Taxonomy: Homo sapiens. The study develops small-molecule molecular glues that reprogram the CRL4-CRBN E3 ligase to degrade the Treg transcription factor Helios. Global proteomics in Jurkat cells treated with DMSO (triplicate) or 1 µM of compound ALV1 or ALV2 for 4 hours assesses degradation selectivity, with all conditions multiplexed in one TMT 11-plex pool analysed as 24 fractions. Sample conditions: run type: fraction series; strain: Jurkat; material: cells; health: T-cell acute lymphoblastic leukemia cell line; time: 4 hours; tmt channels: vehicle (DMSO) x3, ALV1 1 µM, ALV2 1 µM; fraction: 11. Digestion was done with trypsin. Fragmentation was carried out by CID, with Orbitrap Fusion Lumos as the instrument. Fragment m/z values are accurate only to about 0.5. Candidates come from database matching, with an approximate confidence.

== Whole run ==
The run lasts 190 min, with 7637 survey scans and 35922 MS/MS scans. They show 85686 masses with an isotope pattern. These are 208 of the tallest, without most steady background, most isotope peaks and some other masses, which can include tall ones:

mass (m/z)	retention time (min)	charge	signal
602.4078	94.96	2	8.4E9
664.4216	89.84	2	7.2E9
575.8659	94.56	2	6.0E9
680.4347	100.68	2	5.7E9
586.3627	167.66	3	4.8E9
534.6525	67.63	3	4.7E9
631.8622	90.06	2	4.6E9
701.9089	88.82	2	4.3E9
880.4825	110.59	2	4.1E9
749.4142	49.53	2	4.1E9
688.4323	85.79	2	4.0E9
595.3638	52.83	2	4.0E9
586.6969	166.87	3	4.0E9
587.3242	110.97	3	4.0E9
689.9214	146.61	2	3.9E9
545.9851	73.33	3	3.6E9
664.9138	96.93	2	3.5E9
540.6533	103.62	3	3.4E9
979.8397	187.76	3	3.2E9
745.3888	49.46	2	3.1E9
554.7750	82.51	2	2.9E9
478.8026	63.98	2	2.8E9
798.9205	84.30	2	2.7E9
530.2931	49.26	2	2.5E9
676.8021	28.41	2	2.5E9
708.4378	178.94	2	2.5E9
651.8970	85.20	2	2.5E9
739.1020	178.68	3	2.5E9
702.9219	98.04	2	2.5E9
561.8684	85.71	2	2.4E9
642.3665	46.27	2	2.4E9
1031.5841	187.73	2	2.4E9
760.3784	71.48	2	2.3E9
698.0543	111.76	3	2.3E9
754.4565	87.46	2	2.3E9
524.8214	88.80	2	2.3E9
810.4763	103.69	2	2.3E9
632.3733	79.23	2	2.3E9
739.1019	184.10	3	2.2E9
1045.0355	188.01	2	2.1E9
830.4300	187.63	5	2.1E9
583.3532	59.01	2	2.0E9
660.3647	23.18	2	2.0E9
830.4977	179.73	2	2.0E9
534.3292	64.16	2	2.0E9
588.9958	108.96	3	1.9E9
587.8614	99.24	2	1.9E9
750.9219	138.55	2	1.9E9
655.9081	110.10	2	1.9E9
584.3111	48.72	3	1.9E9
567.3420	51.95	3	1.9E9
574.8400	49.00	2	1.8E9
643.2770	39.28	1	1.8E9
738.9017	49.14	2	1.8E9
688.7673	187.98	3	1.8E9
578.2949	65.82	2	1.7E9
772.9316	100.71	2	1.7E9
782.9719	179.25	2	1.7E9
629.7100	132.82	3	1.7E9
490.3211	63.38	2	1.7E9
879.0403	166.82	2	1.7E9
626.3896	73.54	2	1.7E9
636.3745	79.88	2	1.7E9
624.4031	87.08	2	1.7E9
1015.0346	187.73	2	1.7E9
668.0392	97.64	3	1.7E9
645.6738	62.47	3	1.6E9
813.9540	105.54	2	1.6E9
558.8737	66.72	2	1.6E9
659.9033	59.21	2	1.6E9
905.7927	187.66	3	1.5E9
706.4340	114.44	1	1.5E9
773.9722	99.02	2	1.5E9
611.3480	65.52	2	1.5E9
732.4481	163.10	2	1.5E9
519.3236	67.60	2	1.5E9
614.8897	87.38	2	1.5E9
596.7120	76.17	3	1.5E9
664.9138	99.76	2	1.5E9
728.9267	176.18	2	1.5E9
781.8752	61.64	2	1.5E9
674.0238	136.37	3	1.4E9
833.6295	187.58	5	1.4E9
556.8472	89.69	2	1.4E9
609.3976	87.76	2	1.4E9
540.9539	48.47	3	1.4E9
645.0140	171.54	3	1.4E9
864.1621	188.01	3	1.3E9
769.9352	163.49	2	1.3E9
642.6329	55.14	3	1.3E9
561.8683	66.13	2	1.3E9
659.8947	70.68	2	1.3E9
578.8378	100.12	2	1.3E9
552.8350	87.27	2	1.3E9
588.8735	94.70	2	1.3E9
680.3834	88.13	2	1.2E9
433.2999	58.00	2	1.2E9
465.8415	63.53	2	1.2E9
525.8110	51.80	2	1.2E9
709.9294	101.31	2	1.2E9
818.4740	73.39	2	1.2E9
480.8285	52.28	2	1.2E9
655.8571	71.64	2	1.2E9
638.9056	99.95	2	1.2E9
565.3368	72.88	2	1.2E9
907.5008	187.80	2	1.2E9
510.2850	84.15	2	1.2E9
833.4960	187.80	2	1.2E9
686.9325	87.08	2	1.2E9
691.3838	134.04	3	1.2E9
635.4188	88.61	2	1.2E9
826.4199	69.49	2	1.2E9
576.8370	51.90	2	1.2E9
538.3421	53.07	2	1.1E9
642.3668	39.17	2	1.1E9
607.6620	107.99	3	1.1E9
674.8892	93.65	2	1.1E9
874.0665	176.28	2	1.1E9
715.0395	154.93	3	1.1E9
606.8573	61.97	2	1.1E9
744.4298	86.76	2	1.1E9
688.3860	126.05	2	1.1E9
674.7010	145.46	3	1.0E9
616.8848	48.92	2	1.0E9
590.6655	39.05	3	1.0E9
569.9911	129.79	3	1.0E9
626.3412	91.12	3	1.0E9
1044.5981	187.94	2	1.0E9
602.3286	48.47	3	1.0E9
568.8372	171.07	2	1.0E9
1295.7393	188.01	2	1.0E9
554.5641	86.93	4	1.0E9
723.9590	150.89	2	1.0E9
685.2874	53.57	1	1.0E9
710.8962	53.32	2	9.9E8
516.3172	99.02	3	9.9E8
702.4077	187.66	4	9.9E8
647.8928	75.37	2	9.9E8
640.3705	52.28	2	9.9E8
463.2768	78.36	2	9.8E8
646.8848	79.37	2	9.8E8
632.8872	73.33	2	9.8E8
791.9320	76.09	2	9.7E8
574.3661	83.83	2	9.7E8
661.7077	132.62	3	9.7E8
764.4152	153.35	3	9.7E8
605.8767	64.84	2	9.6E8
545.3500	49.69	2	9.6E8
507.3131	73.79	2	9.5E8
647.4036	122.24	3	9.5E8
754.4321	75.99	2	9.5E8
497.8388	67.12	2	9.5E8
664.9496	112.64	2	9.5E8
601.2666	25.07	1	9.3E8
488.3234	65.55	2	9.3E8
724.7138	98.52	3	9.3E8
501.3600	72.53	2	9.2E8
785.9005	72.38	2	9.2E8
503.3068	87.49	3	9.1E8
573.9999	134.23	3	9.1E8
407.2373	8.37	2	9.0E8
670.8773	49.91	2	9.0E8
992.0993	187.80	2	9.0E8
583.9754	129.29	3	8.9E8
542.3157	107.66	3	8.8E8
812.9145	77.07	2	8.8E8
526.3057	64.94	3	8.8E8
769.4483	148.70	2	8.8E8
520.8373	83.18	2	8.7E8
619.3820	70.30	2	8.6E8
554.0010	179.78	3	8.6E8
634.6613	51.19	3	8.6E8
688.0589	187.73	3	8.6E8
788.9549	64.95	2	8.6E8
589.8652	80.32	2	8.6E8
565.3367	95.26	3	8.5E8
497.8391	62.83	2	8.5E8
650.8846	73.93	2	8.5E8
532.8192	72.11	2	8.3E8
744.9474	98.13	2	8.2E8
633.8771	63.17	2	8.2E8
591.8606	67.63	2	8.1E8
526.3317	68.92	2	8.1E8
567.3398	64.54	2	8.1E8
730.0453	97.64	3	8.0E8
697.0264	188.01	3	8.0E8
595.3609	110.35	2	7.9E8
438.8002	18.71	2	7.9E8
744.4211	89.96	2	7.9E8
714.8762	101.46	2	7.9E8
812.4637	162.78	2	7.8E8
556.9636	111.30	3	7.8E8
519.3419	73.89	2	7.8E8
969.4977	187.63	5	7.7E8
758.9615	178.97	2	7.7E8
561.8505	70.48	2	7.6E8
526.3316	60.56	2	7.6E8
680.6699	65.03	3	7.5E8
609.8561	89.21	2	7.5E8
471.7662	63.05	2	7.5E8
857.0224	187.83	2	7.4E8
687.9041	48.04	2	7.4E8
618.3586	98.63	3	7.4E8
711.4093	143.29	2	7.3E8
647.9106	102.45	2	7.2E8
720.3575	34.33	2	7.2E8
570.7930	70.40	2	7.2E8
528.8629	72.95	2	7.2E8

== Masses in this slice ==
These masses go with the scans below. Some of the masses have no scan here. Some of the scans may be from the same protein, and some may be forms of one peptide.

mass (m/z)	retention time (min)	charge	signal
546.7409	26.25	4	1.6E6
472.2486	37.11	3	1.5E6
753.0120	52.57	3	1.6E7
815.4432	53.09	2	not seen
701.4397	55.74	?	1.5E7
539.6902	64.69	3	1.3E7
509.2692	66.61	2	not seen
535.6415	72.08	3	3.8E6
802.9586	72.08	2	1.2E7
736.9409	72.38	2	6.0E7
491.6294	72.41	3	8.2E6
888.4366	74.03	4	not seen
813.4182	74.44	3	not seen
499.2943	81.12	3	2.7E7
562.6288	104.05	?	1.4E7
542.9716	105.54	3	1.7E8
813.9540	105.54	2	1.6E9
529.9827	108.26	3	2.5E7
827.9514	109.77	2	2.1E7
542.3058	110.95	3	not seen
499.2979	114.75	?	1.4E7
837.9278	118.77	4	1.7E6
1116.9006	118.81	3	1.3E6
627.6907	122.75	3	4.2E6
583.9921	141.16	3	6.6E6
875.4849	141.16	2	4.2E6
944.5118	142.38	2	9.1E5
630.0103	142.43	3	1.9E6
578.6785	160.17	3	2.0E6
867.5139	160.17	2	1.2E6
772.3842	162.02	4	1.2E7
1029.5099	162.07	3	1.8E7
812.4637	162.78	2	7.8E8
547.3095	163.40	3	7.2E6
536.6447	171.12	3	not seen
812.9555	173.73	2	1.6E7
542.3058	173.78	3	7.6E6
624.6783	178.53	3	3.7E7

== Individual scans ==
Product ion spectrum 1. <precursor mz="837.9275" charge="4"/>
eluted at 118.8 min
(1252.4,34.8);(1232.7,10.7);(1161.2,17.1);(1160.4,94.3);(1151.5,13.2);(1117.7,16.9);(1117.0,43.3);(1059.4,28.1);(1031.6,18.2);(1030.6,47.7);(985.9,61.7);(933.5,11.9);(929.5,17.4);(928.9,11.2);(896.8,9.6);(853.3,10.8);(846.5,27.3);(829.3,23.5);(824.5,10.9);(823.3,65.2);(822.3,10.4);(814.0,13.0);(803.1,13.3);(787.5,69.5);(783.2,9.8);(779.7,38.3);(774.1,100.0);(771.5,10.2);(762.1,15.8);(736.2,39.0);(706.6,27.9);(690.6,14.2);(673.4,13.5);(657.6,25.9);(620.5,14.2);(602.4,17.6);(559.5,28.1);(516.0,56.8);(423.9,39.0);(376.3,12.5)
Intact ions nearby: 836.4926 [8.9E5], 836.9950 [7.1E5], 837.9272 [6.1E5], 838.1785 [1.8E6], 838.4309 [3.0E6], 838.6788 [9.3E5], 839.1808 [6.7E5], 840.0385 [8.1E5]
Proposed sequence: [+229.1629]-RPPSQSLTSSSLSSPDIFDSPSPEEDK[+229.1629]
Probability: 0.90
Other candidates: none
Protein: SH3 domain-containing kinase-binding protein 1 (SH3KBP1, Q96B97)
Fragment assignments: 376.3 [y1+]; 423.9 [y5++]; 516.0 [y7++]; 559.5 [y8++]; 602.4 [y3-H2O+]; 620.5 [y3+]; 690.6 [y10++]; 736.2 [b12++]; 779.7 [b13++]; 814.0 [b14-H2O++]; 823.3 [b14++]; 846.5 [y5+]; 853.3 [y13++]; 896.8 [y14++]; 928.9 [b16++]; 933.5 [y6+]; 985.9 [b17++]; 1030.6 [y7+]; 1031.6 [y7+ isotope]; 1059.4 [b18++]; 1117.0 [b19++]; 1117.7 [y8+]; 1160.4 [b20++]; 1232.7 [y9+]; 1252.4 [b22++]

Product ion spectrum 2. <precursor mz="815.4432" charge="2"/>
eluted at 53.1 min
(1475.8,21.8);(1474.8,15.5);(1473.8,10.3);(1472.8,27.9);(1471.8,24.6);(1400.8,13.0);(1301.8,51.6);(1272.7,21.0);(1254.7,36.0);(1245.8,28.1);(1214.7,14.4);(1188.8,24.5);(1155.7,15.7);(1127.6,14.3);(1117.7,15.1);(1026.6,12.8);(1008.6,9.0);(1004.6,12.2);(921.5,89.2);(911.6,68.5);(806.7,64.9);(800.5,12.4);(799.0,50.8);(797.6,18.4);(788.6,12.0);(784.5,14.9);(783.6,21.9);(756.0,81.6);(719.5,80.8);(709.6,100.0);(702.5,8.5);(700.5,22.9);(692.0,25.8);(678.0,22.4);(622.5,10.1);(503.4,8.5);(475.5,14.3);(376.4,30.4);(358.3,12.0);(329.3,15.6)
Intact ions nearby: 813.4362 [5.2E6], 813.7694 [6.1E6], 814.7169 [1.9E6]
Proposed sequence: [+229.1629]-VSSTDSDSFVK[+229.1629]
Probability: 0.99
Other candidates: none
Protein: Up-regulator of cell proliferation (URGCP, Q8TCY9)
Fragment assignments: 329.3 [b1+]; 358.3 [y1-H2O+]; 376.4 [y1+]; 475.5 [y2+ or a3+]; 503.4 [b3+]; 622.5 [y3+]; 709.6 [y4+]; 719.5 [b5+]; 788.6 [b6-H2O+]; 806.7 [parent-H2O++]; 911.6 [y6+]; 921.5 [b7+]; 1008.6 [b8+]; 1026.6 [y7+]; 1127.6 [y8+]; 1155.7 [b9+]; 1214.7 [y9+]; 1254.7 [b10+]; 1301.8 [y10+]

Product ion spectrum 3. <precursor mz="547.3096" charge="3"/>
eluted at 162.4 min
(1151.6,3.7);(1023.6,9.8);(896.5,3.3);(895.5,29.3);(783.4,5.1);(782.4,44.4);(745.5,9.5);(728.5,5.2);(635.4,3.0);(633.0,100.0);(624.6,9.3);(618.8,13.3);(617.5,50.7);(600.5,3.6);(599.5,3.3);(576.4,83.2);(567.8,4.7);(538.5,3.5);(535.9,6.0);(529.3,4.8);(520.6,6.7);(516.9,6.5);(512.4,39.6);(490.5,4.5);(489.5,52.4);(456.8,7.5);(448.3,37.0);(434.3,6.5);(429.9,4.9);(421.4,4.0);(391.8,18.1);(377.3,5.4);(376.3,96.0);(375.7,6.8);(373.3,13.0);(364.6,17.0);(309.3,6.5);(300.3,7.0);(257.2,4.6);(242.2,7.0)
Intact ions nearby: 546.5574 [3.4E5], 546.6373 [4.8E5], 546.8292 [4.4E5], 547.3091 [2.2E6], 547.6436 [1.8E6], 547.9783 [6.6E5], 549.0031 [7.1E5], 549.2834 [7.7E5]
Proposed sequence: [+229.1629]-FEEM[+15.9949]IQQIK[+229.1629]
Probability: 0.99
Other candidates: none
Protein: T-complex protein 1 subunit epsilon (CCT5, P48643)
Fragment assignments: 309.3 [y3++]; 364.6 [y4-H2O++ or y4-NH3++]; 373.3 [y4++]; 376.3 [y1+]; 391.8 [b4++]; 429.9 [y5++]; 448.3 [b5++]; 489.5 [y2+]; 490.5 [y2+ isotope]; 512.4 [b6++]; 576.4 [b7++]; 599.5 [y3-H2O+]; 600.5 [y3-NH3+]; 617.5 [y3+]; 635.4 [b3+]; 728.5 [y4-NH3+]; 745.5 [y4+]; 782.4 [b4+]; 783.4 [b4+ isotope]; 895.5 [b5+]; 896.5 [b5+ isotope]; 1023.6 [b6+]; 1151.6 [b7+]

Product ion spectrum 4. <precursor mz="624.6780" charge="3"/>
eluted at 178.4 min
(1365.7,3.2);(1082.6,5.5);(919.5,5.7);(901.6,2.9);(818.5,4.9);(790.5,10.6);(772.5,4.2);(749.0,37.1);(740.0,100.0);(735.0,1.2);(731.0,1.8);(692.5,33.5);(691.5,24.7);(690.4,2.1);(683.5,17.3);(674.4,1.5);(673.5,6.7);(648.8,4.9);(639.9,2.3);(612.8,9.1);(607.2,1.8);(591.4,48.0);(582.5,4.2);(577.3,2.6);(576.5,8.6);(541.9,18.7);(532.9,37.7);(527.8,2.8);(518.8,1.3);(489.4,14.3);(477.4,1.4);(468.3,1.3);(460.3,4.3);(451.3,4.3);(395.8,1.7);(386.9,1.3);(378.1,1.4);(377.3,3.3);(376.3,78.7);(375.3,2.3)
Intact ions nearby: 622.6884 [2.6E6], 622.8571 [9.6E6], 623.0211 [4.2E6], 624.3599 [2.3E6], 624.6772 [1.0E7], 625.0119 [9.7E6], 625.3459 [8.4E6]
Proposed sequence: [+229.1629]-MSELQTYVDSLK[+229.1629]
Probability: 0.99
Other candidates: none
Protein: Centromere protein F (CENPF, P49454)
Fragment assignments: 376.3 [y1+]; 377.3 [y1+ isotope]; 451.3 [b6-H2O++]; 460.3 [b6++]; 489.4 [y2+]; 527.8 [y7++]; 532.9 [b7-H2O++]; 541.9 [b7++]; 576.5 [y3+]; 582.5 [b8-H2O++]; 591.4 [b8++]; 673.5 [y4-H2O+]; 674.4 [y4-H2O+ isotope]; 683.5 [b10-H2O++]; 690.4 [b4+]; 691.5 [y4+]; 692.5 [b10++]; 740.0 [b11-H2O++]; 749.0 [b11++]; 772.5 [y5-H2O+]; 790.5 [y5+]; 818.5 [b5+]; 901.6 [b6-H2O+]; 919.5 [b6+]; 1082.6 [b7+]; 1365.7 [b10-H2O+]

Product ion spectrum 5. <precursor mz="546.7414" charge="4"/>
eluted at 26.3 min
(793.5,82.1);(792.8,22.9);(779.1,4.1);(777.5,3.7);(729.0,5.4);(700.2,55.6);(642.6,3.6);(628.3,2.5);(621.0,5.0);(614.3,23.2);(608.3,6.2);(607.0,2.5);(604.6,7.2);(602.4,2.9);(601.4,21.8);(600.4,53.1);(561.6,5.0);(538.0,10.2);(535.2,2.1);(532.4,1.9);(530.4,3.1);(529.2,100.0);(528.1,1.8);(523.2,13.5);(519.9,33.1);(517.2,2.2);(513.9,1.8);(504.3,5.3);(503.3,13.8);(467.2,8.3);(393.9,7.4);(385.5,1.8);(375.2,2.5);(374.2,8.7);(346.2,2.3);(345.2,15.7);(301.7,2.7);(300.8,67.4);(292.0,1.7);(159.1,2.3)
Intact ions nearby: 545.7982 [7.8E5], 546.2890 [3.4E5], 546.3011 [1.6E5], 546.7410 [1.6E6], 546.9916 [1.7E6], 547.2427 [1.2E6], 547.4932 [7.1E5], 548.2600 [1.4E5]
Proposed sequence: [+229.1629]-DPHHDYC[+57.0215]EDWPEAQR
Probability: 0.99
Other candidates: none
Protein: ER membrane protein complex subunit 8 (EMC8, O43402)
Fragment assignments: 159.1 [immonium W]; 300.8 [y5++]; 345.2 [b1+]; 374.2 [y3+]; 375.2 [y3+ isotope]; 393.9 [y6++]; 467.2 [b9+++]; 503.3 [y4+]; 504.3 [y4+ isotope]; 523.2 [b10-H2O+++]; 529.2 [b10+++]; 600.4 [y5+]; 601.4 [y5+ isotope]; 614.3 [y14+++]; 642.6 [b8++]; 700.2 [b9++]; 792.8 [b10++]

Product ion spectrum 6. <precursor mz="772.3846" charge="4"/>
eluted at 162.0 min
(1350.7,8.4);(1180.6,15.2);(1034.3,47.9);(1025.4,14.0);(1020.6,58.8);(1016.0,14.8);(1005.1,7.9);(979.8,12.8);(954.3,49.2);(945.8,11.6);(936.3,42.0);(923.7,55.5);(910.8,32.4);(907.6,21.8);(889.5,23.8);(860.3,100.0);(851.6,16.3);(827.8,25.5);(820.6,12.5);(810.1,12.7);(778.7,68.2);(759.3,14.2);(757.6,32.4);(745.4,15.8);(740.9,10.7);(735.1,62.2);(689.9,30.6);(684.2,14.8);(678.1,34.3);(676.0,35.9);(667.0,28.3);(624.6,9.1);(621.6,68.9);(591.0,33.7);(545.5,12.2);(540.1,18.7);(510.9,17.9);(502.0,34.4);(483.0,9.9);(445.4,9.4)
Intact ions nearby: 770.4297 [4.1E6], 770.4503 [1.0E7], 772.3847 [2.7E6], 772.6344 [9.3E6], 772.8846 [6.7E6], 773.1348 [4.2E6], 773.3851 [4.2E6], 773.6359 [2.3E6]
Proposed sequence: [+229.1629]-WDC[+57.0215]ESIC[+57.0215]STYSNLYNHPQLIK[+229.1629]
Probability: 0.99
Other candidates: none
Protein: Protein LTV1 homolog (LTV1, Q96GA3)
Fragment assignments: 483.0 [y6++]; 510.9 [b6++]; 540.1 [y7++]; 621.6 [y8++]; 678.1 [y9++]; 689.9 [y15+++]; 735.1 [y10++]; 757.6 [b10-H2O++]; 778.7 [y11++]; 810.1 [b11++]; 820.6 [b4+]; 827.8 [y5+]; 860.3 [y12++]; 889.5 [b5-H2O+]; 907.6 [b5+]; 910.8 [y13++]; 923.7 [b13++]; 954.3 [y14++]; 1005.1 [b14++]; 1020.6 [b6+]; 1034.3 [y15++]; 1180.6 [b7+]; 1350.7 [b9-H2O+]

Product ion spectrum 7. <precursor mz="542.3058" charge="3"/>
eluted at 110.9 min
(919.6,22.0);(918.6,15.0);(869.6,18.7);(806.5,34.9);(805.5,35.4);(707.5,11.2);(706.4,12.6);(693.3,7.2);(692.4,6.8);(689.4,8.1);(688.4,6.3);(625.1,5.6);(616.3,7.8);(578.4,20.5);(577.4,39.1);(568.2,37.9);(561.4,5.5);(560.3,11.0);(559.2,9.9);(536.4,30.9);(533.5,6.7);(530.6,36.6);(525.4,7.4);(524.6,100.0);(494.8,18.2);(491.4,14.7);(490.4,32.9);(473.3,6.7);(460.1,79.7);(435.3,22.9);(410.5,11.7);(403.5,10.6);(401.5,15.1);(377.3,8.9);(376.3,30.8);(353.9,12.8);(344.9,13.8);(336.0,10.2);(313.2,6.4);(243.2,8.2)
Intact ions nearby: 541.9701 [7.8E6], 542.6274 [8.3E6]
Proposed sequence: [+229.1629]-FADEILESNK[+229.1629] picked at isotope +1
Probability: 0.90
Other candidates: [+229.1629]-M[+15.9949]NSQLVTTEK[+229.1629] (confidence 0.05)
Protein: E3 ubiquitin-protein ligase listerin (LTN1, O94822)
Fragment assignments, assuming the first: 353.9 [y4++]; 376.3 [y1+]; 403.5 [b5++]; 410.5 [y5++]; 460.1 [b6++]; 473.3 [y2-NH3+]; 490.4 [y2+]; 491.4 [y2+ isotope]; 524.6 [b7++]; 536.4 [parent-H2O+++]; 560.3 [y3-NH3+]; 561.4 [y3-NH3+ isotope]; 568.2 [b8++]; 577.4 [y3+]; 625.1 [b9++]; 688.4 [y4-H2O+]; 689.4 [y4-NH3+]; 692.4 [b4+]; 706.4 [y4+]; 805.5 [b5+]; 918.6 [b6+]

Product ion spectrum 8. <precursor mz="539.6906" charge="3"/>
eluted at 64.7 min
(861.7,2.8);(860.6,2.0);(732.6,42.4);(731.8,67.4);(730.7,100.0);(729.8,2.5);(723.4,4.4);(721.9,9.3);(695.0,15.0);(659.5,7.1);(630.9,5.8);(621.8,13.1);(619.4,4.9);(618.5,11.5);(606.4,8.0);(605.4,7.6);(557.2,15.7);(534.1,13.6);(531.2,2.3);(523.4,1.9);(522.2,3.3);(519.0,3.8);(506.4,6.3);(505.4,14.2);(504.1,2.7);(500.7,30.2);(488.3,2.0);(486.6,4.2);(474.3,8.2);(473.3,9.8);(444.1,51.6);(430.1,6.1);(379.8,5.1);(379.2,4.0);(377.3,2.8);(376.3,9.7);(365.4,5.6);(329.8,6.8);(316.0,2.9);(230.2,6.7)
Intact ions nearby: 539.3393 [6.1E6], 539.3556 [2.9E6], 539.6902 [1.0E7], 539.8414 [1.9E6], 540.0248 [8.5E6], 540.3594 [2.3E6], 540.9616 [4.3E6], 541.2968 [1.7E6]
Proposed sequence: [+229.1629]-AK[+229.1629]VELIEK[+229.1629]
Probability: 0.99
Other candidates: none
Protein: Centromere protein F (CENPF, P49454)
Fragment assignments: 329.8 [b2++]; 376.3 [y1+]; 377.3 [y1+ isotope]; 444.1 [b4++]; 488.3 [y2-NH3+]; 500.7 [b5++]; 505.4 [y2+]; 506.4 [y2+ isotope]; 534.1 [parent-H2O+++]; 557.2 [b6++]; 618.5 [y3+]; 619.4 [y3+ isotope]; 621.8 [b7++]; 860.6 [y5+]

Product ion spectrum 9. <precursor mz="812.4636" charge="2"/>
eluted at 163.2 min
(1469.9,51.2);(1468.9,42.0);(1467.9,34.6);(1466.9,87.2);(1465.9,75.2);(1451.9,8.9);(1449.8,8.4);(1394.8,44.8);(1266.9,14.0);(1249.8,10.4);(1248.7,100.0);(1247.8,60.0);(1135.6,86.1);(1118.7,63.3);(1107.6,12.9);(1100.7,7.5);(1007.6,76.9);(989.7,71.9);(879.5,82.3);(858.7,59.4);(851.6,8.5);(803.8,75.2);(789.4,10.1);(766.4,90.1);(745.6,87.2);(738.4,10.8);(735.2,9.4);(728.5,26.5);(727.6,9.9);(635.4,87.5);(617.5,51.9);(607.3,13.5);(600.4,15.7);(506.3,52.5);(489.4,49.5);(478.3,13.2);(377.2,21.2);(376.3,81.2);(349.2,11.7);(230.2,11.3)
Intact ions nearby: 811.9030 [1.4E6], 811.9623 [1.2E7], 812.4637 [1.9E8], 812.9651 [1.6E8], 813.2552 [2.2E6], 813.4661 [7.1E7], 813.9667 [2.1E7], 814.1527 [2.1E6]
Relative to scan 3, this peptide measures about 15.99 Da lighter. Shared peaks include scan 3's b3+, y1+, y2+, y3+ and y4+. Moved by the same mass: that scan's b4+ to 766.4, b5+ to 879.5, b6+ to 1007.6, b7+ to 1135.6.
Proposed sequence: [+229.1629]-FEEMIQQIK[+229.1629]
Probability: 0.99
Other candidates: none
Protein: T-complex protein 1 subunit epsilon (CCT5, P48643)
Fragment assignments: 349.2 [a1+]; 376.3 [y1+]; 478.3 [a2+]; 489.4 [y2+]; 506.3 [b2+]; 600.4 [y3-NH3+]; 607.3 [a3+]; 617.5 [y3+]; 635.4 [b3+]; 727.6 [y4-H2O+]; 728.5 [y4-NH3+]; 738.4 [a4+]; 745.6 [y4+]; 766.4 [b4+]; 803.8 [parent-H2O++]; 851.6 [a5+]; 858.7 [y5+]; 879.5 [b5+]; 989.7 [y6+]; 1007.6 [b6+]; 1100.7 [y7-H2O+]; 1107.6 [a7+]; 1118.7 [y7+]; 1135.6 [b7+]; 1247.8 [y8+]; 1248.7 [b8+]; 1249.8 [b8+ isotope]

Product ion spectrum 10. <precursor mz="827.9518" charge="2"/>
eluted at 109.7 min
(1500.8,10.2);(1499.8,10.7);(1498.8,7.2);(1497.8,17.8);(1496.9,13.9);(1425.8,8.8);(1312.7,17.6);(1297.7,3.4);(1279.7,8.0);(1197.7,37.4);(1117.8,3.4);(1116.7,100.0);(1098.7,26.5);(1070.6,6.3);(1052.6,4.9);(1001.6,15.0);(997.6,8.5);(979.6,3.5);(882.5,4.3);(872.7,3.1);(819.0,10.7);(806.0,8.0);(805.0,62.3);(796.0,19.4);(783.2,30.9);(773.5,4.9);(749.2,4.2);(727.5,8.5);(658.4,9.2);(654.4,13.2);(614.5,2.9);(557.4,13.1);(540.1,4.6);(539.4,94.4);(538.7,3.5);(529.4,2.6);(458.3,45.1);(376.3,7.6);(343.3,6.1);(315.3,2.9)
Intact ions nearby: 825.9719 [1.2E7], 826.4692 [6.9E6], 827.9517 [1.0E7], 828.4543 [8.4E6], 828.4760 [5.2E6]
Proposed sequence: [+229.1629]-LDVTS[+27.9949]VEDYK[+229.1629]
Probability: 0.90
Other candidates: none
Protein: T-complex protein 1 subunit epsilon (CCT5, P48643)
Fragment assignments: 315.3 [a1+]; 343.3 [b1+]; 376.3 [y1+]; 458.3 [b2+]; 529.4 [a3+]; 539.4 [y2+]; 557.4 [b3+]; 654.4 [y3+]; 658.4 [b4+]; 773.5 [b5+]; 819.0 [parent-H2O++]; 872.7 [b6+]; 882.5 [y5+]; 979.6 [y6-H2O+]; 997.6 [y6+]; 1001.6 [b7+]; 1098.7 [y7+]; 1116.7 [b8+]; 1117.8 [b8+ isotope]; 1197.7 [y8+]; 1279.7 [b9+]; 1312.7 [y9+]

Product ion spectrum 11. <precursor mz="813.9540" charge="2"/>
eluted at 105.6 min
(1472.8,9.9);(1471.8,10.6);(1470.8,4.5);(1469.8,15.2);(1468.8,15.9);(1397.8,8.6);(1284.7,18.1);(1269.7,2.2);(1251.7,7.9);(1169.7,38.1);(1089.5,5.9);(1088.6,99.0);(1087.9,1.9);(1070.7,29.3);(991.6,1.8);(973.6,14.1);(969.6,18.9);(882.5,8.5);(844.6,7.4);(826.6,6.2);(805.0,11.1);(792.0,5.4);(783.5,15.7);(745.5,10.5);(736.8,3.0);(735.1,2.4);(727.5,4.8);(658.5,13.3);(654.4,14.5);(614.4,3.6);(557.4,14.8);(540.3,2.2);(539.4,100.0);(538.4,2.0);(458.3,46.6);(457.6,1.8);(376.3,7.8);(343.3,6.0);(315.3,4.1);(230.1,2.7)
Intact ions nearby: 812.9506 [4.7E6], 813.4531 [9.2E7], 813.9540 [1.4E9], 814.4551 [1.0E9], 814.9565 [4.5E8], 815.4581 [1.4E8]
Against scan 10, the neutral mass is about 28.00 Da lighter. Shared peaks include that scan's b1+, b2+, b3+, b4+, y1+, y2+, y3+ and y5+. Shifted by that mass: scan 10's b5+ to 745.5, b6+ to 844.6, b7+ to 973.6, b8+ to 1088.6, b9+ to 1251.7.
Proposed sequence: [+229.1629]-LDVTSVEDYK[+229.1629]
Probability: 0.99
Other candidates: none
Protein: T-complex protein 1 subunit epsilon (CCT5, P48643)
Fragment assignments: 315.3 [a1+]; 343.3 [b1+]; 376.3 [y1+]; 458.3 [b2+]; 539.4 [y2+]; 557.4 [b3+]; 654.4 [y3+]; 658.5 [b4+]; 727.5 [b5-H2O+]; 745.5 [b5+]; 783.5 [y4+]; 805.0 [parent-H2O++]; 826.6 [b6-H2O+]; 844.6 [b6+]; 882.5 [y5+]; 969.6 [y6+]; 973.6 [b7+]; 1070.7 [y7+]; 1088.6 [b8+]; 1089.5 [b8+ isotope]; 1169.7 [y8+]; 1251.7 [b9+]; 1284.7 [y9+]

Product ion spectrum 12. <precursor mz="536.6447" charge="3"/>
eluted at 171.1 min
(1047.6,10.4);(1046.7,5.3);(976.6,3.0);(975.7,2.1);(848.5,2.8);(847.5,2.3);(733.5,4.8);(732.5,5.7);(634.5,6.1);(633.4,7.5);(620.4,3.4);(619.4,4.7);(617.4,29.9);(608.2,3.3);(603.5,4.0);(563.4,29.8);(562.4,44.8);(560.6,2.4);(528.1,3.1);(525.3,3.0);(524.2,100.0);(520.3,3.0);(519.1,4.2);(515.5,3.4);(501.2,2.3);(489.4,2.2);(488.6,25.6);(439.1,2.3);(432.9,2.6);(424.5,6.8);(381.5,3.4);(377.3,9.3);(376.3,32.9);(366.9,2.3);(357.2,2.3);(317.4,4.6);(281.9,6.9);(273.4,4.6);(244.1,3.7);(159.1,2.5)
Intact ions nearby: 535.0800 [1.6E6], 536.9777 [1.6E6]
Proposed sequence: [+229.1629]-FIEIDQAWK[+229.1629]
Probability: 0.99
Other candidates: none
Protein: DnaJ homolog subfamily C member 24 (DNAJC24, Q6P3W2)
Fragment assignments: 159.1 [immonium W]; 281.9 [y2++]; 317.4 [y3++]; 366.9 [b4++]; 376.3 [y1+]; 424.5 [b5++]; 488.6 [b6++]; 524.2 [b7++]; 562.4 [y2+]; 619.4 [b3+]; 633.4 [y3+]; 732.5 [b4+]; 847.5 [b5+]; 975.7 [b6+]; 1046.7 [b7+]

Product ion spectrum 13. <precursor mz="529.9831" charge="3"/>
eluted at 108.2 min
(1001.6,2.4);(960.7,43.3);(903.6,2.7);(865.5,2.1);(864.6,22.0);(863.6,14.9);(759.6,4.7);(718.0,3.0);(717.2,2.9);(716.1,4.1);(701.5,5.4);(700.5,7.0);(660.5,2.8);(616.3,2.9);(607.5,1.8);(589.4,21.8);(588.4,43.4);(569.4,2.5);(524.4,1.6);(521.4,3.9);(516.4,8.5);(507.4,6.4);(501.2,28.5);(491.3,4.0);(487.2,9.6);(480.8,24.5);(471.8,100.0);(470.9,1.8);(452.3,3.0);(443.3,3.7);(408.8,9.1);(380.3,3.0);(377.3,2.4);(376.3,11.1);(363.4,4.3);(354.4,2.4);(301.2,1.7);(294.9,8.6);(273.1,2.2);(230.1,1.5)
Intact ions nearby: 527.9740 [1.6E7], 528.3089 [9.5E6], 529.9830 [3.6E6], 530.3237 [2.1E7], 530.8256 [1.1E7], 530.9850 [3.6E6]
Proposed sequence: [+229.1629]-LILMYHPDK[+229.1629]
Probability: 0.99
Other candidates: none
Protein: DnaJ homolog subfamily C member 24 (DNAJC24, Q6P3W2)
Fragment assignments: 294.9 [y3++]; 354.4 [y4-H2O++]; 363.4 [y4++]; 376.3 [y1+]; 377.3 [y1+ isotope]; 491.3 [y2+]; 501.2 [b6++ or y6-H2O++]; 569.4 [b3+]; 588.4 [y3+]; 589.4 [y3+ isotope]; 700.5 [b4+]; 863.6 [b5+]; 1001.6 [y6-H2O+]

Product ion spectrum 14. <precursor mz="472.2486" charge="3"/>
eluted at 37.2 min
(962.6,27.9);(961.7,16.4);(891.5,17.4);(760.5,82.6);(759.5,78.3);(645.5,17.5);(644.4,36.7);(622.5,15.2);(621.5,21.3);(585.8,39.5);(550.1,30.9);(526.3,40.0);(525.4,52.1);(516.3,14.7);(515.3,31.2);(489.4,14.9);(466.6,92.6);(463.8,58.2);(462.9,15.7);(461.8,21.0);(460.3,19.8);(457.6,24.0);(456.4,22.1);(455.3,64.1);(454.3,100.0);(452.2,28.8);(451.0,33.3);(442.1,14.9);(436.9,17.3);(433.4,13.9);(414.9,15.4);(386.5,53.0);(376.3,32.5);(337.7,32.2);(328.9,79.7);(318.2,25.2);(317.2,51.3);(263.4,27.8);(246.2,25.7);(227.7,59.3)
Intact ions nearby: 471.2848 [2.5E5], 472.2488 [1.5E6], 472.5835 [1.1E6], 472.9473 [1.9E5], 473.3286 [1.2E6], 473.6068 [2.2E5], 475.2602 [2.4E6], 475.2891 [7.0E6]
Proposed sequence: [+229.1629]-VSVEDMAHAAR
Probability: 0.99
Other candidates: none
Protein: Up-regulator of cell proliferation (URGCP, Q8TCY9)
Fragment assignments: 227.7 [y4++]; 246.2 [y2+]; 263.4 [y5++]; 317.2 [y3+]; 328.9 [y6++]; 386.5 [y7++]; 436.9 [b6-H2O++]; 451.0 [y8++]; 454.3 [y4+]; 466.6 [parent-H2O+++]; 515.3 [b3+]; 525.4 [y5+]; 550.1 [b8++]; 644.4 [b4+]; 645.5 [b4+ isotope]; 759.5 [b5+]

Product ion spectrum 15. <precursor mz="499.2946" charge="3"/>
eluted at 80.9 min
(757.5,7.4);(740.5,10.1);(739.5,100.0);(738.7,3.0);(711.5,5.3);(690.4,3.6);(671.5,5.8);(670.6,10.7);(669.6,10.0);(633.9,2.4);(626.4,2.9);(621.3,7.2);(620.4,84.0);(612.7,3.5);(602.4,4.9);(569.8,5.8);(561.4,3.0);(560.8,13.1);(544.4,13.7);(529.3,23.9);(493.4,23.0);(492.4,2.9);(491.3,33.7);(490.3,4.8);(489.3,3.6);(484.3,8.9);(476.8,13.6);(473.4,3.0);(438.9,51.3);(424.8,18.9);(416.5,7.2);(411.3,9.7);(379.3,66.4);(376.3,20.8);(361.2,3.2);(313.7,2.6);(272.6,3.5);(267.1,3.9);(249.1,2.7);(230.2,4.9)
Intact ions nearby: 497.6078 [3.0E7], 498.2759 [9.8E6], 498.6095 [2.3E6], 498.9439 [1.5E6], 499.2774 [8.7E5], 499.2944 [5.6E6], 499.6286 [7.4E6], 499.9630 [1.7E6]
Proposed sequence: [+229.1629]-WLPLHEDK[+229.1629]
Probability: 0.99
Other candidates: none
Protein: Importin-5 (IPO5, O00410) (or a close relative)
Fragment assignments: 376.3 [y1+]; 379.3 [y4++]; 438.9 [b5++]; 473.4 [y2-H2O+]; 484.3 [y6++]; 491.3 [y2+]; 492.4 [y2+ isotope]; 493.4 [parent-H2O+++]; 529.3 [b2+]; 560.8 [b7++]; 602.4 [y3-H2O+]; 620.4 [y3+]; 621.3 [y3+ isotope]; 626.4 [b3+]; 739.5 [b4+]; 740.5 [b4+ isotope]; 757.5 [y4+]

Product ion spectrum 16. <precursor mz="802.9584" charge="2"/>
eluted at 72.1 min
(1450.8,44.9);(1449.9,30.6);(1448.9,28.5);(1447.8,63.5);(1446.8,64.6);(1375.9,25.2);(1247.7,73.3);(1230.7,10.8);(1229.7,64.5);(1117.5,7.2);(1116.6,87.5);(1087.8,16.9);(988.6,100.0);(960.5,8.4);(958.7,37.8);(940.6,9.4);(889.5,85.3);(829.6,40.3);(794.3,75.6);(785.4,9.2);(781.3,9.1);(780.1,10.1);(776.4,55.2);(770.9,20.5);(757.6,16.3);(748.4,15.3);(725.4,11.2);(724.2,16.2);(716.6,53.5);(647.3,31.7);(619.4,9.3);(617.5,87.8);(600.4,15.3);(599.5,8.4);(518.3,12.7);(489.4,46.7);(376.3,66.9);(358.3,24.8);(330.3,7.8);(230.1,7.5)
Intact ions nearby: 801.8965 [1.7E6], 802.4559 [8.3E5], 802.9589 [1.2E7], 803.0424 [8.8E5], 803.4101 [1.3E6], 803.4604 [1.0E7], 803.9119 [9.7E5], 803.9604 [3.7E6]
Proposed sequence: [+229.1629]-QC[+57.0215]EELVQIK[+229.1629]
Probability: 0.99
Other candidates: none
Protein: Centromere protein F (CENPF, P49454)
Fragment assignments: 330.3 [a1+]; 358.3 [b1+]; 376.3 [y1+]; 489.4 [y2+]; 518.3 [b2+]; 599.5 [y3-H2O+]; 600.4 [y3-NH3+]; 617.5 [y3+]; 619.4 [a3+]; 647.3 [b3+]; 716.6 [y4+]; 748.4 [a4+]; 776.4 [b4+]; 794.3 [parent-H2O++]; 829.6 [y5+]; 889.5 [b5+]; 958.7 [y6+]; 960.5 [a6+]; 988.6 [b6+]; 1087.8 [y7+]; 1116.6 [b7+]; 1117.5 [b7+ isotope]; 1229.7 [b8+]; 1247.7 [y8+]

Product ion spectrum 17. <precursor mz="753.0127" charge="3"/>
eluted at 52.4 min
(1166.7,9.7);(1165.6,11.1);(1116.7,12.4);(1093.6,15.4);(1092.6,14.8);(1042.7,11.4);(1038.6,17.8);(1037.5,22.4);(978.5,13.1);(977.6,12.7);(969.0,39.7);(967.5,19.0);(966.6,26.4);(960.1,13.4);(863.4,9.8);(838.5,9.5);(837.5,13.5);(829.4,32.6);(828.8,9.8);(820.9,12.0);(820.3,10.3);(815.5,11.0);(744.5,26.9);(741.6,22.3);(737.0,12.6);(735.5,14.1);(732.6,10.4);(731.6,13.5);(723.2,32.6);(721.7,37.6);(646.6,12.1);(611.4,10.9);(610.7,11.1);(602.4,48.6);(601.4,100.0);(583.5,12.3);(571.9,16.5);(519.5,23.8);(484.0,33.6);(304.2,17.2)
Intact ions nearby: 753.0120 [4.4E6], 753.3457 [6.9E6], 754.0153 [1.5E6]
Proposed sequence: [+229.1629]-YGDGTNEAQDNDFPTVER
Probability: 0.99
Other candidates: none
Protein: Up-regulator of cell proliferation (URGCP, Q8TCY9)
Fragment assignments: 304.2 [y2+]; 484.0 [b7++]; 519.5 [b8++]; 583.5 [b9++]; 601.4 [y5+]; 602.4 [y5+ isotope]; 646.6 [y11++]; 828.8 [b13++]; 837.5 [b6+]; 863.4 [y7+]; 966.6 [b7+]; 967.5 [b7+ isotope]; 977.6 [y8+ or b16++]; 1037.5 [b8+]; 1038.6 [b8+ isotope]; 1092.6 [y9+]; 1165.6 [b9+]; 1166.7 [b9+ isotope]

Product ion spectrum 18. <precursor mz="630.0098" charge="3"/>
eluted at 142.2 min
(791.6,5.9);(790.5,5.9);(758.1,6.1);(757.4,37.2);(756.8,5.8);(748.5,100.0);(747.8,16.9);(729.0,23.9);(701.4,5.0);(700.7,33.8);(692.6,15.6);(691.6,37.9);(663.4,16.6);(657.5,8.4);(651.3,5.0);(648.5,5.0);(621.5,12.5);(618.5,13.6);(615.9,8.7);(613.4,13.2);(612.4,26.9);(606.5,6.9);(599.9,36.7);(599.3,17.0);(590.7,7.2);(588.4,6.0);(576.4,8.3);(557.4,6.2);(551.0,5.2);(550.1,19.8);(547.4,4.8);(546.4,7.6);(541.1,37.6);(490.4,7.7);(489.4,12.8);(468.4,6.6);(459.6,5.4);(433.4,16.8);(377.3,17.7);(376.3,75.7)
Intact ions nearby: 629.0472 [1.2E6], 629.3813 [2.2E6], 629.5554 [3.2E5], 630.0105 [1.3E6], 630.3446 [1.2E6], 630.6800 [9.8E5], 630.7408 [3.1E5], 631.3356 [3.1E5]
Relative to scan 4, the neutral mass is about 16.00 Da heavier. The peaks in common include that scan's y1+, y2+, y3+, y4+ and y5+. Moved by the same mass, divided by the ion's charge: that scan's b7++ to 550.1, b8++ to 599.3, b10++ to 700.7.
Proposed sequence: [+229.1629]-M[+15.9949]SELQTYVDSLK[+229.1629]
Probability: 0.99
Other candidates: none
Protein: Centromere protein F (CENPF, P49454)
Fragment assignments: 376.3 [y1+]; 489.4 [y2+]; 541.1 [b7-H2O++]; 550.1 [b7++]; 576.4 [y3+]; 599.3 [b8++]; 691.6 [y4+]; 692.6 [y4+ isotope]; 700.7 [b10++]; 790.5 [y5+]

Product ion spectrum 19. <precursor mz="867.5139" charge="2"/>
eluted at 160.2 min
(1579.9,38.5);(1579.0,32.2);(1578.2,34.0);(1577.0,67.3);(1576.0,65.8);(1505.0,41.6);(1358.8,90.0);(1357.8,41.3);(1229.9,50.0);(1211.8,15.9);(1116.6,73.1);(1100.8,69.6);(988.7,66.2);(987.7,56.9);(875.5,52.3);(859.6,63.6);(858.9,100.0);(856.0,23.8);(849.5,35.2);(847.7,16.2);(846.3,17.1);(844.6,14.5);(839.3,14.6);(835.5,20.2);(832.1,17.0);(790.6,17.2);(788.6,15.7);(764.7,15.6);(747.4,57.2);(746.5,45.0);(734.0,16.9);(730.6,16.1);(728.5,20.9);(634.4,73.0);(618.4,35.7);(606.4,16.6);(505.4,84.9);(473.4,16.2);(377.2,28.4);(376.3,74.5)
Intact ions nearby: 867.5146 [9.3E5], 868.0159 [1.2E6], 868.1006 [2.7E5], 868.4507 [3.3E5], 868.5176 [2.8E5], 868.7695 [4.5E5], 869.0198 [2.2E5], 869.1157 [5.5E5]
Proposed sequence: [+229.1629]-FQELQLQLEK[+229.1629]
Probability: 0.99
Other candidates: none
Protein: Centromere protein F (CENPF, P49454)
Fragment assignments: 376.3 [y1+]; 505.4 [y2+ or b2+]; 606.4 [a3+]; 618.4 [y3+]; 634.4 [b3+]; 728.5 [y4-H2O+]; 746.5 [y4+]; 747.4 [b4+]; 858.9 [parent-H2O++]; 859.6 [y5+]; 875.5 [b5+]; 987.7 [y6+]; 988.7 [b6+]; 1100.8 [y7+]; 1116.6 [b7+]; 1211.8 [b8-H2O+ or y8-H2O+]; 1229.9 [y8+]; 1357.8 [y9+]; 1358.8 [b9+]

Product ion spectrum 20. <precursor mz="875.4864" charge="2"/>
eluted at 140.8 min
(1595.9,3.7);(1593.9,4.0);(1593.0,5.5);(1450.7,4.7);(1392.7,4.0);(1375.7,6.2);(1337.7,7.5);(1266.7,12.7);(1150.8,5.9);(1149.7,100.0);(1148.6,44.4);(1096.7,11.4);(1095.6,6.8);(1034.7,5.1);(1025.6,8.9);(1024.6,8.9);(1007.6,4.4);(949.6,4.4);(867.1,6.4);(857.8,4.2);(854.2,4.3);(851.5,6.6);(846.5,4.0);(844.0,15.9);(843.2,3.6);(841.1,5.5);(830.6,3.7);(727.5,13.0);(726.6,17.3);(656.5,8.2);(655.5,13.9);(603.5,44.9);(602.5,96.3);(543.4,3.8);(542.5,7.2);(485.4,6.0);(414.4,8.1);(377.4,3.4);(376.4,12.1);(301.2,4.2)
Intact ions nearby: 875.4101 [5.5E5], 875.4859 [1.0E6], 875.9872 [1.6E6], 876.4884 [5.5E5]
Proposed sequence: [+229.1629]-ALAGLAFC[+57.0215]DPEK[+229.1629]
Probability: 0.99
Other candidates: none
Protein: Up-regulator of cell proliferation (URGCP, Q8TCY9)
Fragment assignments: 301.2 [b1+]; 376.4 [y1+]; 377.4 [y1+ isotope]; 414.4 [b2+]; 485.4 [b3+]; 542.5 [b4+]; 602.5 [y3+]; 603.5 [y3+ isotope]; 655.5 [b5+]; 726.6 [b6+]; 1007.6 [y6-NH3+]; 1024.6 [y6+]; 1095.6 [y7+]; 1148.6 [b9+]

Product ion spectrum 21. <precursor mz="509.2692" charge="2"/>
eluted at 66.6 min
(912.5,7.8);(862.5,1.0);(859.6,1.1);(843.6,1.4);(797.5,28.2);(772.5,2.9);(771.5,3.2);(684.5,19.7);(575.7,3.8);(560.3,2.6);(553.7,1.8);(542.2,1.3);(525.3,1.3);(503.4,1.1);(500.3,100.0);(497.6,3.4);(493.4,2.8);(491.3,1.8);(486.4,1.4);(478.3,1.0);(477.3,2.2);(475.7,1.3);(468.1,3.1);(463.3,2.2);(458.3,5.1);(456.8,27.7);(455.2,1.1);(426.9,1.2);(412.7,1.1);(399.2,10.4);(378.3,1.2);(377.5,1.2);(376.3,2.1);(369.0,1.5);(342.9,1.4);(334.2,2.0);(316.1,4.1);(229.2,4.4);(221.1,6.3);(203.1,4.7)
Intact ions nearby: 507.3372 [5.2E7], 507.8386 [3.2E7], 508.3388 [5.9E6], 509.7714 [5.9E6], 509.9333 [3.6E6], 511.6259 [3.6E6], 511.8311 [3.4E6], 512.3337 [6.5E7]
Proposed sequence: [+229.1629]-LDPELDS
Probability: 0.99
Other candidates: none
Protein: Anaphase-promoting complex subunit 4 (ANAPC4, Q9UJX5)
Fragment assignments: 203.1 [y2-H2O+]; 221.1 [y2+]; 316.1 [y3-H2O+]; 334.2 [y3+]; 458.3 [b2+]; 463.3 [y4+]; 500.3 [parent-H2O++]; 560.3 [y5+]; 684.5 [b4+]; 797.5 [b5+]; 912.5 [b6+]

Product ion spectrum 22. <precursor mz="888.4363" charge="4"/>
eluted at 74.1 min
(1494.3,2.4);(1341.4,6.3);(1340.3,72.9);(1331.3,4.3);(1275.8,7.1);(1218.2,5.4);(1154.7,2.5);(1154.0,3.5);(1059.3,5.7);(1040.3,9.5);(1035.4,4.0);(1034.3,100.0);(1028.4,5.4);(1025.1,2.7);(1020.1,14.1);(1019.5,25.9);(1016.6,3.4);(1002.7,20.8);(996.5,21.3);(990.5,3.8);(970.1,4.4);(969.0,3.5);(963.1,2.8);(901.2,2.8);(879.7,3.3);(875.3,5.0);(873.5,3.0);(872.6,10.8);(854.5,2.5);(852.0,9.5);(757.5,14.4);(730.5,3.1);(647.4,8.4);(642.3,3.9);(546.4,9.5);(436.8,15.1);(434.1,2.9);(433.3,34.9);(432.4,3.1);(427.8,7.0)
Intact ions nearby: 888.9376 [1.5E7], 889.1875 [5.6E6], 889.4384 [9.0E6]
Proposed sequence: [+229.1629]-GPEEASSEVQDTNEVHVPGDQDEPQTLGK[+229.1629]
Probability: 0.90
Other candidates: none
Protein: PWWP domain-containing protein 2A (PWWP2A, Q96N64)
Fragment assignments: 433.3 [y2+]; 436.8 [y6++]; 546.4 [y3+]; 642.3 [b4+]; 647.4 [y4+]; 757.5 [y5-H2O+ or y12++]; 852.0 [b14++]; 854.5 [y6-H2O+]; 872.6 [y6+]; 873.5 [y6+ isotope]; 875.3 [y14++]; 970.1 [b16++]; 1016.6 [b8+]; 1019.5 [b17++]; 1154.0 [b20++]; 1154.7 [y19++]; 1218.2 [b21++]; 1275.8 [b22++]; 1331.3 [b23-H2O++]; 1340.3 [b23++]; 1494.3 [b26-H2O++]

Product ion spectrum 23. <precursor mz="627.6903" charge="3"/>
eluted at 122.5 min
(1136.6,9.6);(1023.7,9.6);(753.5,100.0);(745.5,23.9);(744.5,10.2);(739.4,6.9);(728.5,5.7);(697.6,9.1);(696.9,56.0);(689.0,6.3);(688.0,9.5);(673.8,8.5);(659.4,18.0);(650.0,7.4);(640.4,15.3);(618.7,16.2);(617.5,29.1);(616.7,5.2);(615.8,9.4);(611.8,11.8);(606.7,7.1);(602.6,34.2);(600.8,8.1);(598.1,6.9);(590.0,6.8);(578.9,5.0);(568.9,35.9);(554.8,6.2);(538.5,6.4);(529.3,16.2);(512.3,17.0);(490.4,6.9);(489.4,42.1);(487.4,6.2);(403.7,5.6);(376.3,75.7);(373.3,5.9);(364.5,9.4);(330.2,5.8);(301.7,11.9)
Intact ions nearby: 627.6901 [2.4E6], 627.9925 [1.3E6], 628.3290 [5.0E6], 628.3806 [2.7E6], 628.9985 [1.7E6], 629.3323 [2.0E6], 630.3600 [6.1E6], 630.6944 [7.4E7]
Relative to scan 9, this peptide measures about 257.14 Da heavier. Recurring here: that scan's y1+, y2+, y3+ and y4+. Moved by the same mass: that scan's b4+ to 1023.7 (b6+ here), b5+ to 1136.6 (b7+ here).
Proposed sequence: EK[+229.1629]FEEMIQQIK[+229.1629]
Probability: 0.99
Other candidates: none
Protein: T-complex protein 1 subunit epsilon (CCT5, P48643)
Fragment assignments: 376.3 [y1+]; 487.4 [b2+]; 489.4 [y2+]; 490.4 [y2+ isotope]; 512.3 [b6++]; 568.9 [b7++]; 617.5 [y3+]; 688.0 [b9-H2O++]; 696.9 [b9++]; 728.5 [y4-NH3+]; 744.5 [b10-H2O++]; 745.5 [y4+]; 753.5 [b10++]; 1023.7 [b6+]; 1136.6 [b7+]

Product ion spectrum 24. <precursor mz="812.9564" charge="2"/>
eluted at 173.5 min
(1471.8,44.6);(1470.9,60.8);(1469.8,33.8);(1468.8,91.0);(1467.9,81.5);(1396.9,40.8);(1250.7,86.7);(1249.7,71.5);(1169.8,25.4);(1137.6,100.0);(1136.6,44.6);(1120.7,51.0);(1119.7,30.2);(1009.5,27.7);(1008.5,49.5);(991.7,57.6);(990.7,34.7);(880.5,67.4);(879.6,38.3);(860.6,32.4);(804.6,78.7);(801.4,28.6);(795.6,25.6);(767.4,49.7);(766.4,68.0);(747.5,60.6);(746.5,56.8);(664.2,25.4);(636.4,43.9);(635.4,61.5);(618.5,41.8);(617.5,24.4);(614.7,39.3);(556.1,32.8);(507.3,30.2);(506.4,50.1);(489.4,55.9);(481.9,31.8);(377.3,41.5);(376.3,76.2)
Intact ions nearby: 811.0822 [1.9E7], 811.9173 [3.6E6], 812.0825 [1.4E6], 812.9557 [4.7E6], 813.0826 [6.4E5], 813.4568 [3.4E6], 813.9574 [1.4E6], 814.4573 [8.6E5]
Relative to scan 9, the neutral mass is about 0.99 Da heavier. The peaks in common include that scan's b2+, b3+, b4+, b5+, y1+, y2+ and y3+.
Proposed sequence: [+229.1629]-FEEMIQ[+0.9840]QIK[+229.1629]
Probability: 0.95
Other candidates: none
Protein: T-complex protein 1 subunit epsilon (CCT5, P48643)
Fragment assignments: 376.3 [y1+]; 489.4 [y2+]; 506.4 [b2+]; 617.5 [y3+]; 635.4 [b3+]; 746.5 [y4+]; 766.4 [b4+]; 879.6 [b5+]; 990.7 [y6+]; 1008.5 [b6+]; 1009.5 [b6+ isotope]; 1119.7 [y7+]; 1136.6 [b7+]; 1249.7 [b8+]

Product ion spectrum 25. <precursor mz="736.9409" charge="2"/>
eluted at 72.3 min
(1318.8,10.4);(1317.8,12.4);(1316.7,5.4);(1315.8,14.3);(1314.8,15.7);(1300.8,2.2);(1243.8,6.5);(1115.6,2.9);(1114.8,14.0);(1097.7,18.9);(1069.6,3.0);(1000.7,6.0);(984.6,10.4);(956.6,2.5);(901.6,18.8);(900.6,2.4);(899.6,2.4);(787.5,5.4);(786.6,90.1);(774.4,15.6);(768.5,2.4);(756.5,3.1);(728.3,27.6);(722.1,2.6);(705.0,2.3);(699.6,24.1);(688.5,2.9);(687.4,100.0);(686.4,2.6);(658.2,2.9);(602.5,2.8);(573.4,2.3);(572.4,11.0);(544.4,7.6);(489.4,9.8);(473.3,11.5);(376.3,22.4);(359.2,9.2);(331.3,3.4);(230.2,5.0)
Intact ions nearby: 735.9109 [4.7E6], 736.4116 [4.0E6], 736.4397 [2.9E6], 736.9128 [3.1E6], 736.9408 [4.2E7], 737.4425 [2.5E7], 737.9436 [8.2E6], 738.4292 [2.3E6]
Proposed sequence: [+229.1629]-ENVDSPLLK[+229.1629]
Probability: 0.99
Other candidates: none
Protein: G2 and S phase-expressed protein 1 (GTSE1, Q9NYZ3)
Fragment assignments: 331.3 [a1+]; 359.2 [b1+]; 376.3 [y1+]; 473.3 [b2+]; 489.4 [y2+]; 544.4 [a3+]; 572.4 [b3+]; 573.4 [b3+ isotope]; 602.5 [y3+]; 687.4 [b4+]; 688.5 [b4+ isotope]; 699.6 [y4+]; 728.3 [parent-H2O++]; 756.5 [b5-H2O+]; 768.5 [y5-H2O+]; 774.4 [b5+]; 786.6 [y5+]; 787.5 [y5+ isotope]; 901.6 [y6+]; 956.6 [a7+]; 984.6 [b7+]; 1000.7 [y7+]; 1069.6 [a8+]; 1097.7 [b8+]; 1114.8 [y8+]; 1115.6 [y8+ isotope]

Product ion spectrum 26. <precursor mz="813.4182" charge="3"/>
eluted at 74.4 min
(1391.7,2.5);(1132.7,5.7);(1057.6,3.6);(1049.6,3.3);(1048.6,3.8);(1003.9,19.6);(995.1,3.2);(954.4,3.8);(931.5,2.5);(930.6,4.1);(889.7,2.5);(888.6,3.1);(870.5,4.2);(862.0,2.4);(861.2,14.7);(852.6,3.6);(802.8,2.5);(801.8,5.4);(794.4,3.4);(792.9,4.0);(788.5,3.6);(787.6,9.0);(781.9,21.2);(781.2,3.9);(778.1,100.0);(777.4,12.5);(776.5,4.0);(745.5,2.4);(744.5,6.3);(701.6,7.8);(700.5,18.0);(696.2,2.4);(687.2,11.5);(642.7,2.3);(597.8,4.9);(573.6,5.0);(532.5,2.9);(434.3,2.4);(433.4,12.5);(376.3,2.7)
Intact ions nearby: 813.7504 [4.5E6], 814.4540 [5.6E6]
Proposed sequence: [+229.1629]-SSSGPVWSGASSAC[+57.0215]TSPAVGK[+229.1629]
Probability: 0.90
Other candidates: none
Protein: G2 and S phase-expressed protein 1 (GTSE1, Q9NYZ3)
Fragment assignments: 433.4 [y2+]; 434.3 [y2+ isotope]; 532.5 [y3+]; 687.2 [b13-H2O++]; 700.5 [y5+]; 701.6 [y5+ isotope]; 744.5 [b6+]; 745.5 [b6+ isotope]; 787.6 [y6+]; 788.5 [y6+ isotope]; 861.2 [b16-H2O++]; 888.6 [y7+]; 930.6 [b7+]; 931.5 [b7+ isotope]; 1003.9 [b19++]; 1048.6 [y8+]

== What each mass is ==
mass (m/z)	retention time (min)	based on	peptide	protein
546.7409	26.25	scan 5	[+229.1629]-DPHHDYC[+57.0215]EDWPEAQR	EMC8
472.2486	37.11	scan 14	[+229.1629]-VSVEDMAHAAR	URGCP
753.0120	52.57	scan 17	[+229.1629]-YGDGTNEAQDNDFPTVER	URGCP
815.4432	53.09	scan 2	[+229.1629]-VSSTDSDSFVK[+229.1629]	URGCP
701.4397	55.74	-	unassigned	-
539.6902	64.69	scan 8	[+229.1629]-AK[+229.1629]VELIEK[+229.1629]	CENPF
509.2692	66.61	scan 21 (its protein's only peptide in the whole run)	[+229.1629]-LDPELDS	ANAPC4 (rests on one peptide)
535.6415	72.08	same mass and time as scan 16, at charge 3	[+229.1629]-QC[+57.0215]EELVQIK[+229.1629]	CENPF
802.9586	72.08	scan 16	[+229.1629]-QC[+57.0215]EELVQIK[+229.1629]	CENPF
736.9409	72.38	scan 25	[+229.1629]-ENVDSPLLK[+229.1629]	GTSE1
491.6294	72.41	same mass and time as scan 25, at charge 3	[+229.1629]-ENVDSPLLK[+229.1629]	GTSE1
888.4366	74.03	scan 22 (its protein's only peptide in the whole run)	[+229.1629]-GPEEASSEVQDTNEVHVPGDQDEPQTLGK[+229.1629]	PWWP2A (rests on one peptide)
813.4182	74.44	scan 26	[+229.1629]-SSSGPVWSGASSAC[+57.0215]TSPAVGK[+229.1629]	GTSE1
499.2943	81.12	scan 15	[+229.1629]-WLPLHEDK[+229.1629]	IPO5 (or a close relative)
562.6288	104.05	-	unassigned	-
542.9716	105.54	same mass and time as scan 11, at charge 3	[+229.1629]-LDVTSVEDYK[+229.1629]	CCT5
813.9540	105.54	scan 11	[+229.1629]-LDVTSVEDYK[+229.1629]	CCT5
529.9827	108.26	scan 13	[+229.1629]-LILMYHPDK[+229.1629]	DNAJC24
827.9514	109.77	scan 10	[+229.1629]-LDVTS[+27.9949]VEDYK[+229.1629]	CCT5
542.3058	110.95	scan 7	[+229.1629]-FADEILESNK[+229.1629] picked at isotope +1	LTN1
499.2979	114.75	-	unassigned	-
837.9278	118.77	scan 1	[+229.1629]-RPPSQSLTSSSLSSPDIFDSPSPEEDK[+229.1629]	SH3KBP1
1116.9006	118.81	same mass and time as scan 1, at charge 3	[+229.1629]-RPPSQSLTSSSLSSPDIFDSPSPEEDK[+229.1629]	SH3KBP1
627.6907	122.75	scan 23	EK[+229.1629]FEEMIQQIK[+229.1629]	CCT5
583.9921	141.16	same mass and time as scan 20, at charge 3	[+229.1629]-ALAGLAFC[+57.0215]DPEK[+229.1629]	URGCP
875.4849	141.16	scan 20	[+229.1629]-ALAGLAFC[+57.0215]DPEK[+229.1629]	URGCP
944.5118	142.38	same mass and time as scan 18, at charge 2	[+229.1629]-M[+15.9949]SELQTYVDSLK[+229.1629]	CENPF
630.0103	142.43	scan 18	[+229.1629]-M[+15.9949]SELQTYVDSLK[+229.1629]	CENPF
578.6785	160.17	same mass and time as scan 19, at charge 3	[+229.1629]-FQELQLQLEK[+229.1629]	CENPF
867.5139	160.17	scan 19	[+229.1629]-FQELQLQLEK[+229.1629]	CENPF
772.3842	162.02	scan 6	[+229.1629]-WDC[+57.0215]ESIC[+57.0215]STYSNLYNHPQLIK[+229.1629]	LTV1
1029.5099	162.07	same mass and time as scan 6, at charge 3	[+229.1629]-WDC[+57.0215]ESIC[+57.0215]STYSNLYNHPQLIK[+229.1629]	LTV1
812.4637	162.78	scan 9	[+229.1629]-FEEMIQQIK[+229.1629]	CCT5
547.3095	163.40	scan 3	[+229.1629]-FEEM[+15.9949]IQQIK[+229.1629]	CCT5
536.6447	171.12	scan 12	[+229.1629]-FIEIDQAWK[+229.1629]	DNAJC24
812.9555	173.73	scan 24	[+229.1629]-FEEMIQ[+0.9840]QIK[+229.1629]	CCT5
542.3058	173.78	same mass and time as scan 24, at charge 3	[+229.1629]-FEEMIQ[+0.9840]QIK[+229.1629]	CCT5
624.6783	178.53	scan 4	[+229.1629]-MSELQTYVDSLK[+229.1629]	CENPF

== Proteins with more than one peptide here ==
- Scans 2, 14, 17 and 20: 4 peptides of Up-regulator of cell proliferation (URGCP, Q8TCY9). These scans cover residues 53-70, 419-429, 446-456 and 861-872 of its 931 residues.
- Scans 3, 9, 10, 11, 23 and 24: 3 peptides of T-complex protein 1 subunit epsilon (CCT5, P48643). These scans cover residues 266-275 and 283-293 of its 541 residues.
- Scans 4, 8, 16, 18 and 19: 4 peptides of Centromere protein F (CENPF, P49454). These scans cover residues 315-332, 852-860 and 1432-1443 of its 3114 residues.
- Scans 12 and 13: 2 peptides of DnaJ homolog subfamily C member 24 (DNAJC24, Q6P3W2). These scans cover residues 34-42 and 59-67 of its 149 residues.
- Scans 25 and 26: 2 peptides of G2 and S phase-expressed protein 1 (GTSE1, Q9NYZ3). These scans cover residues 330-350 and 730-738 of its 739 residues.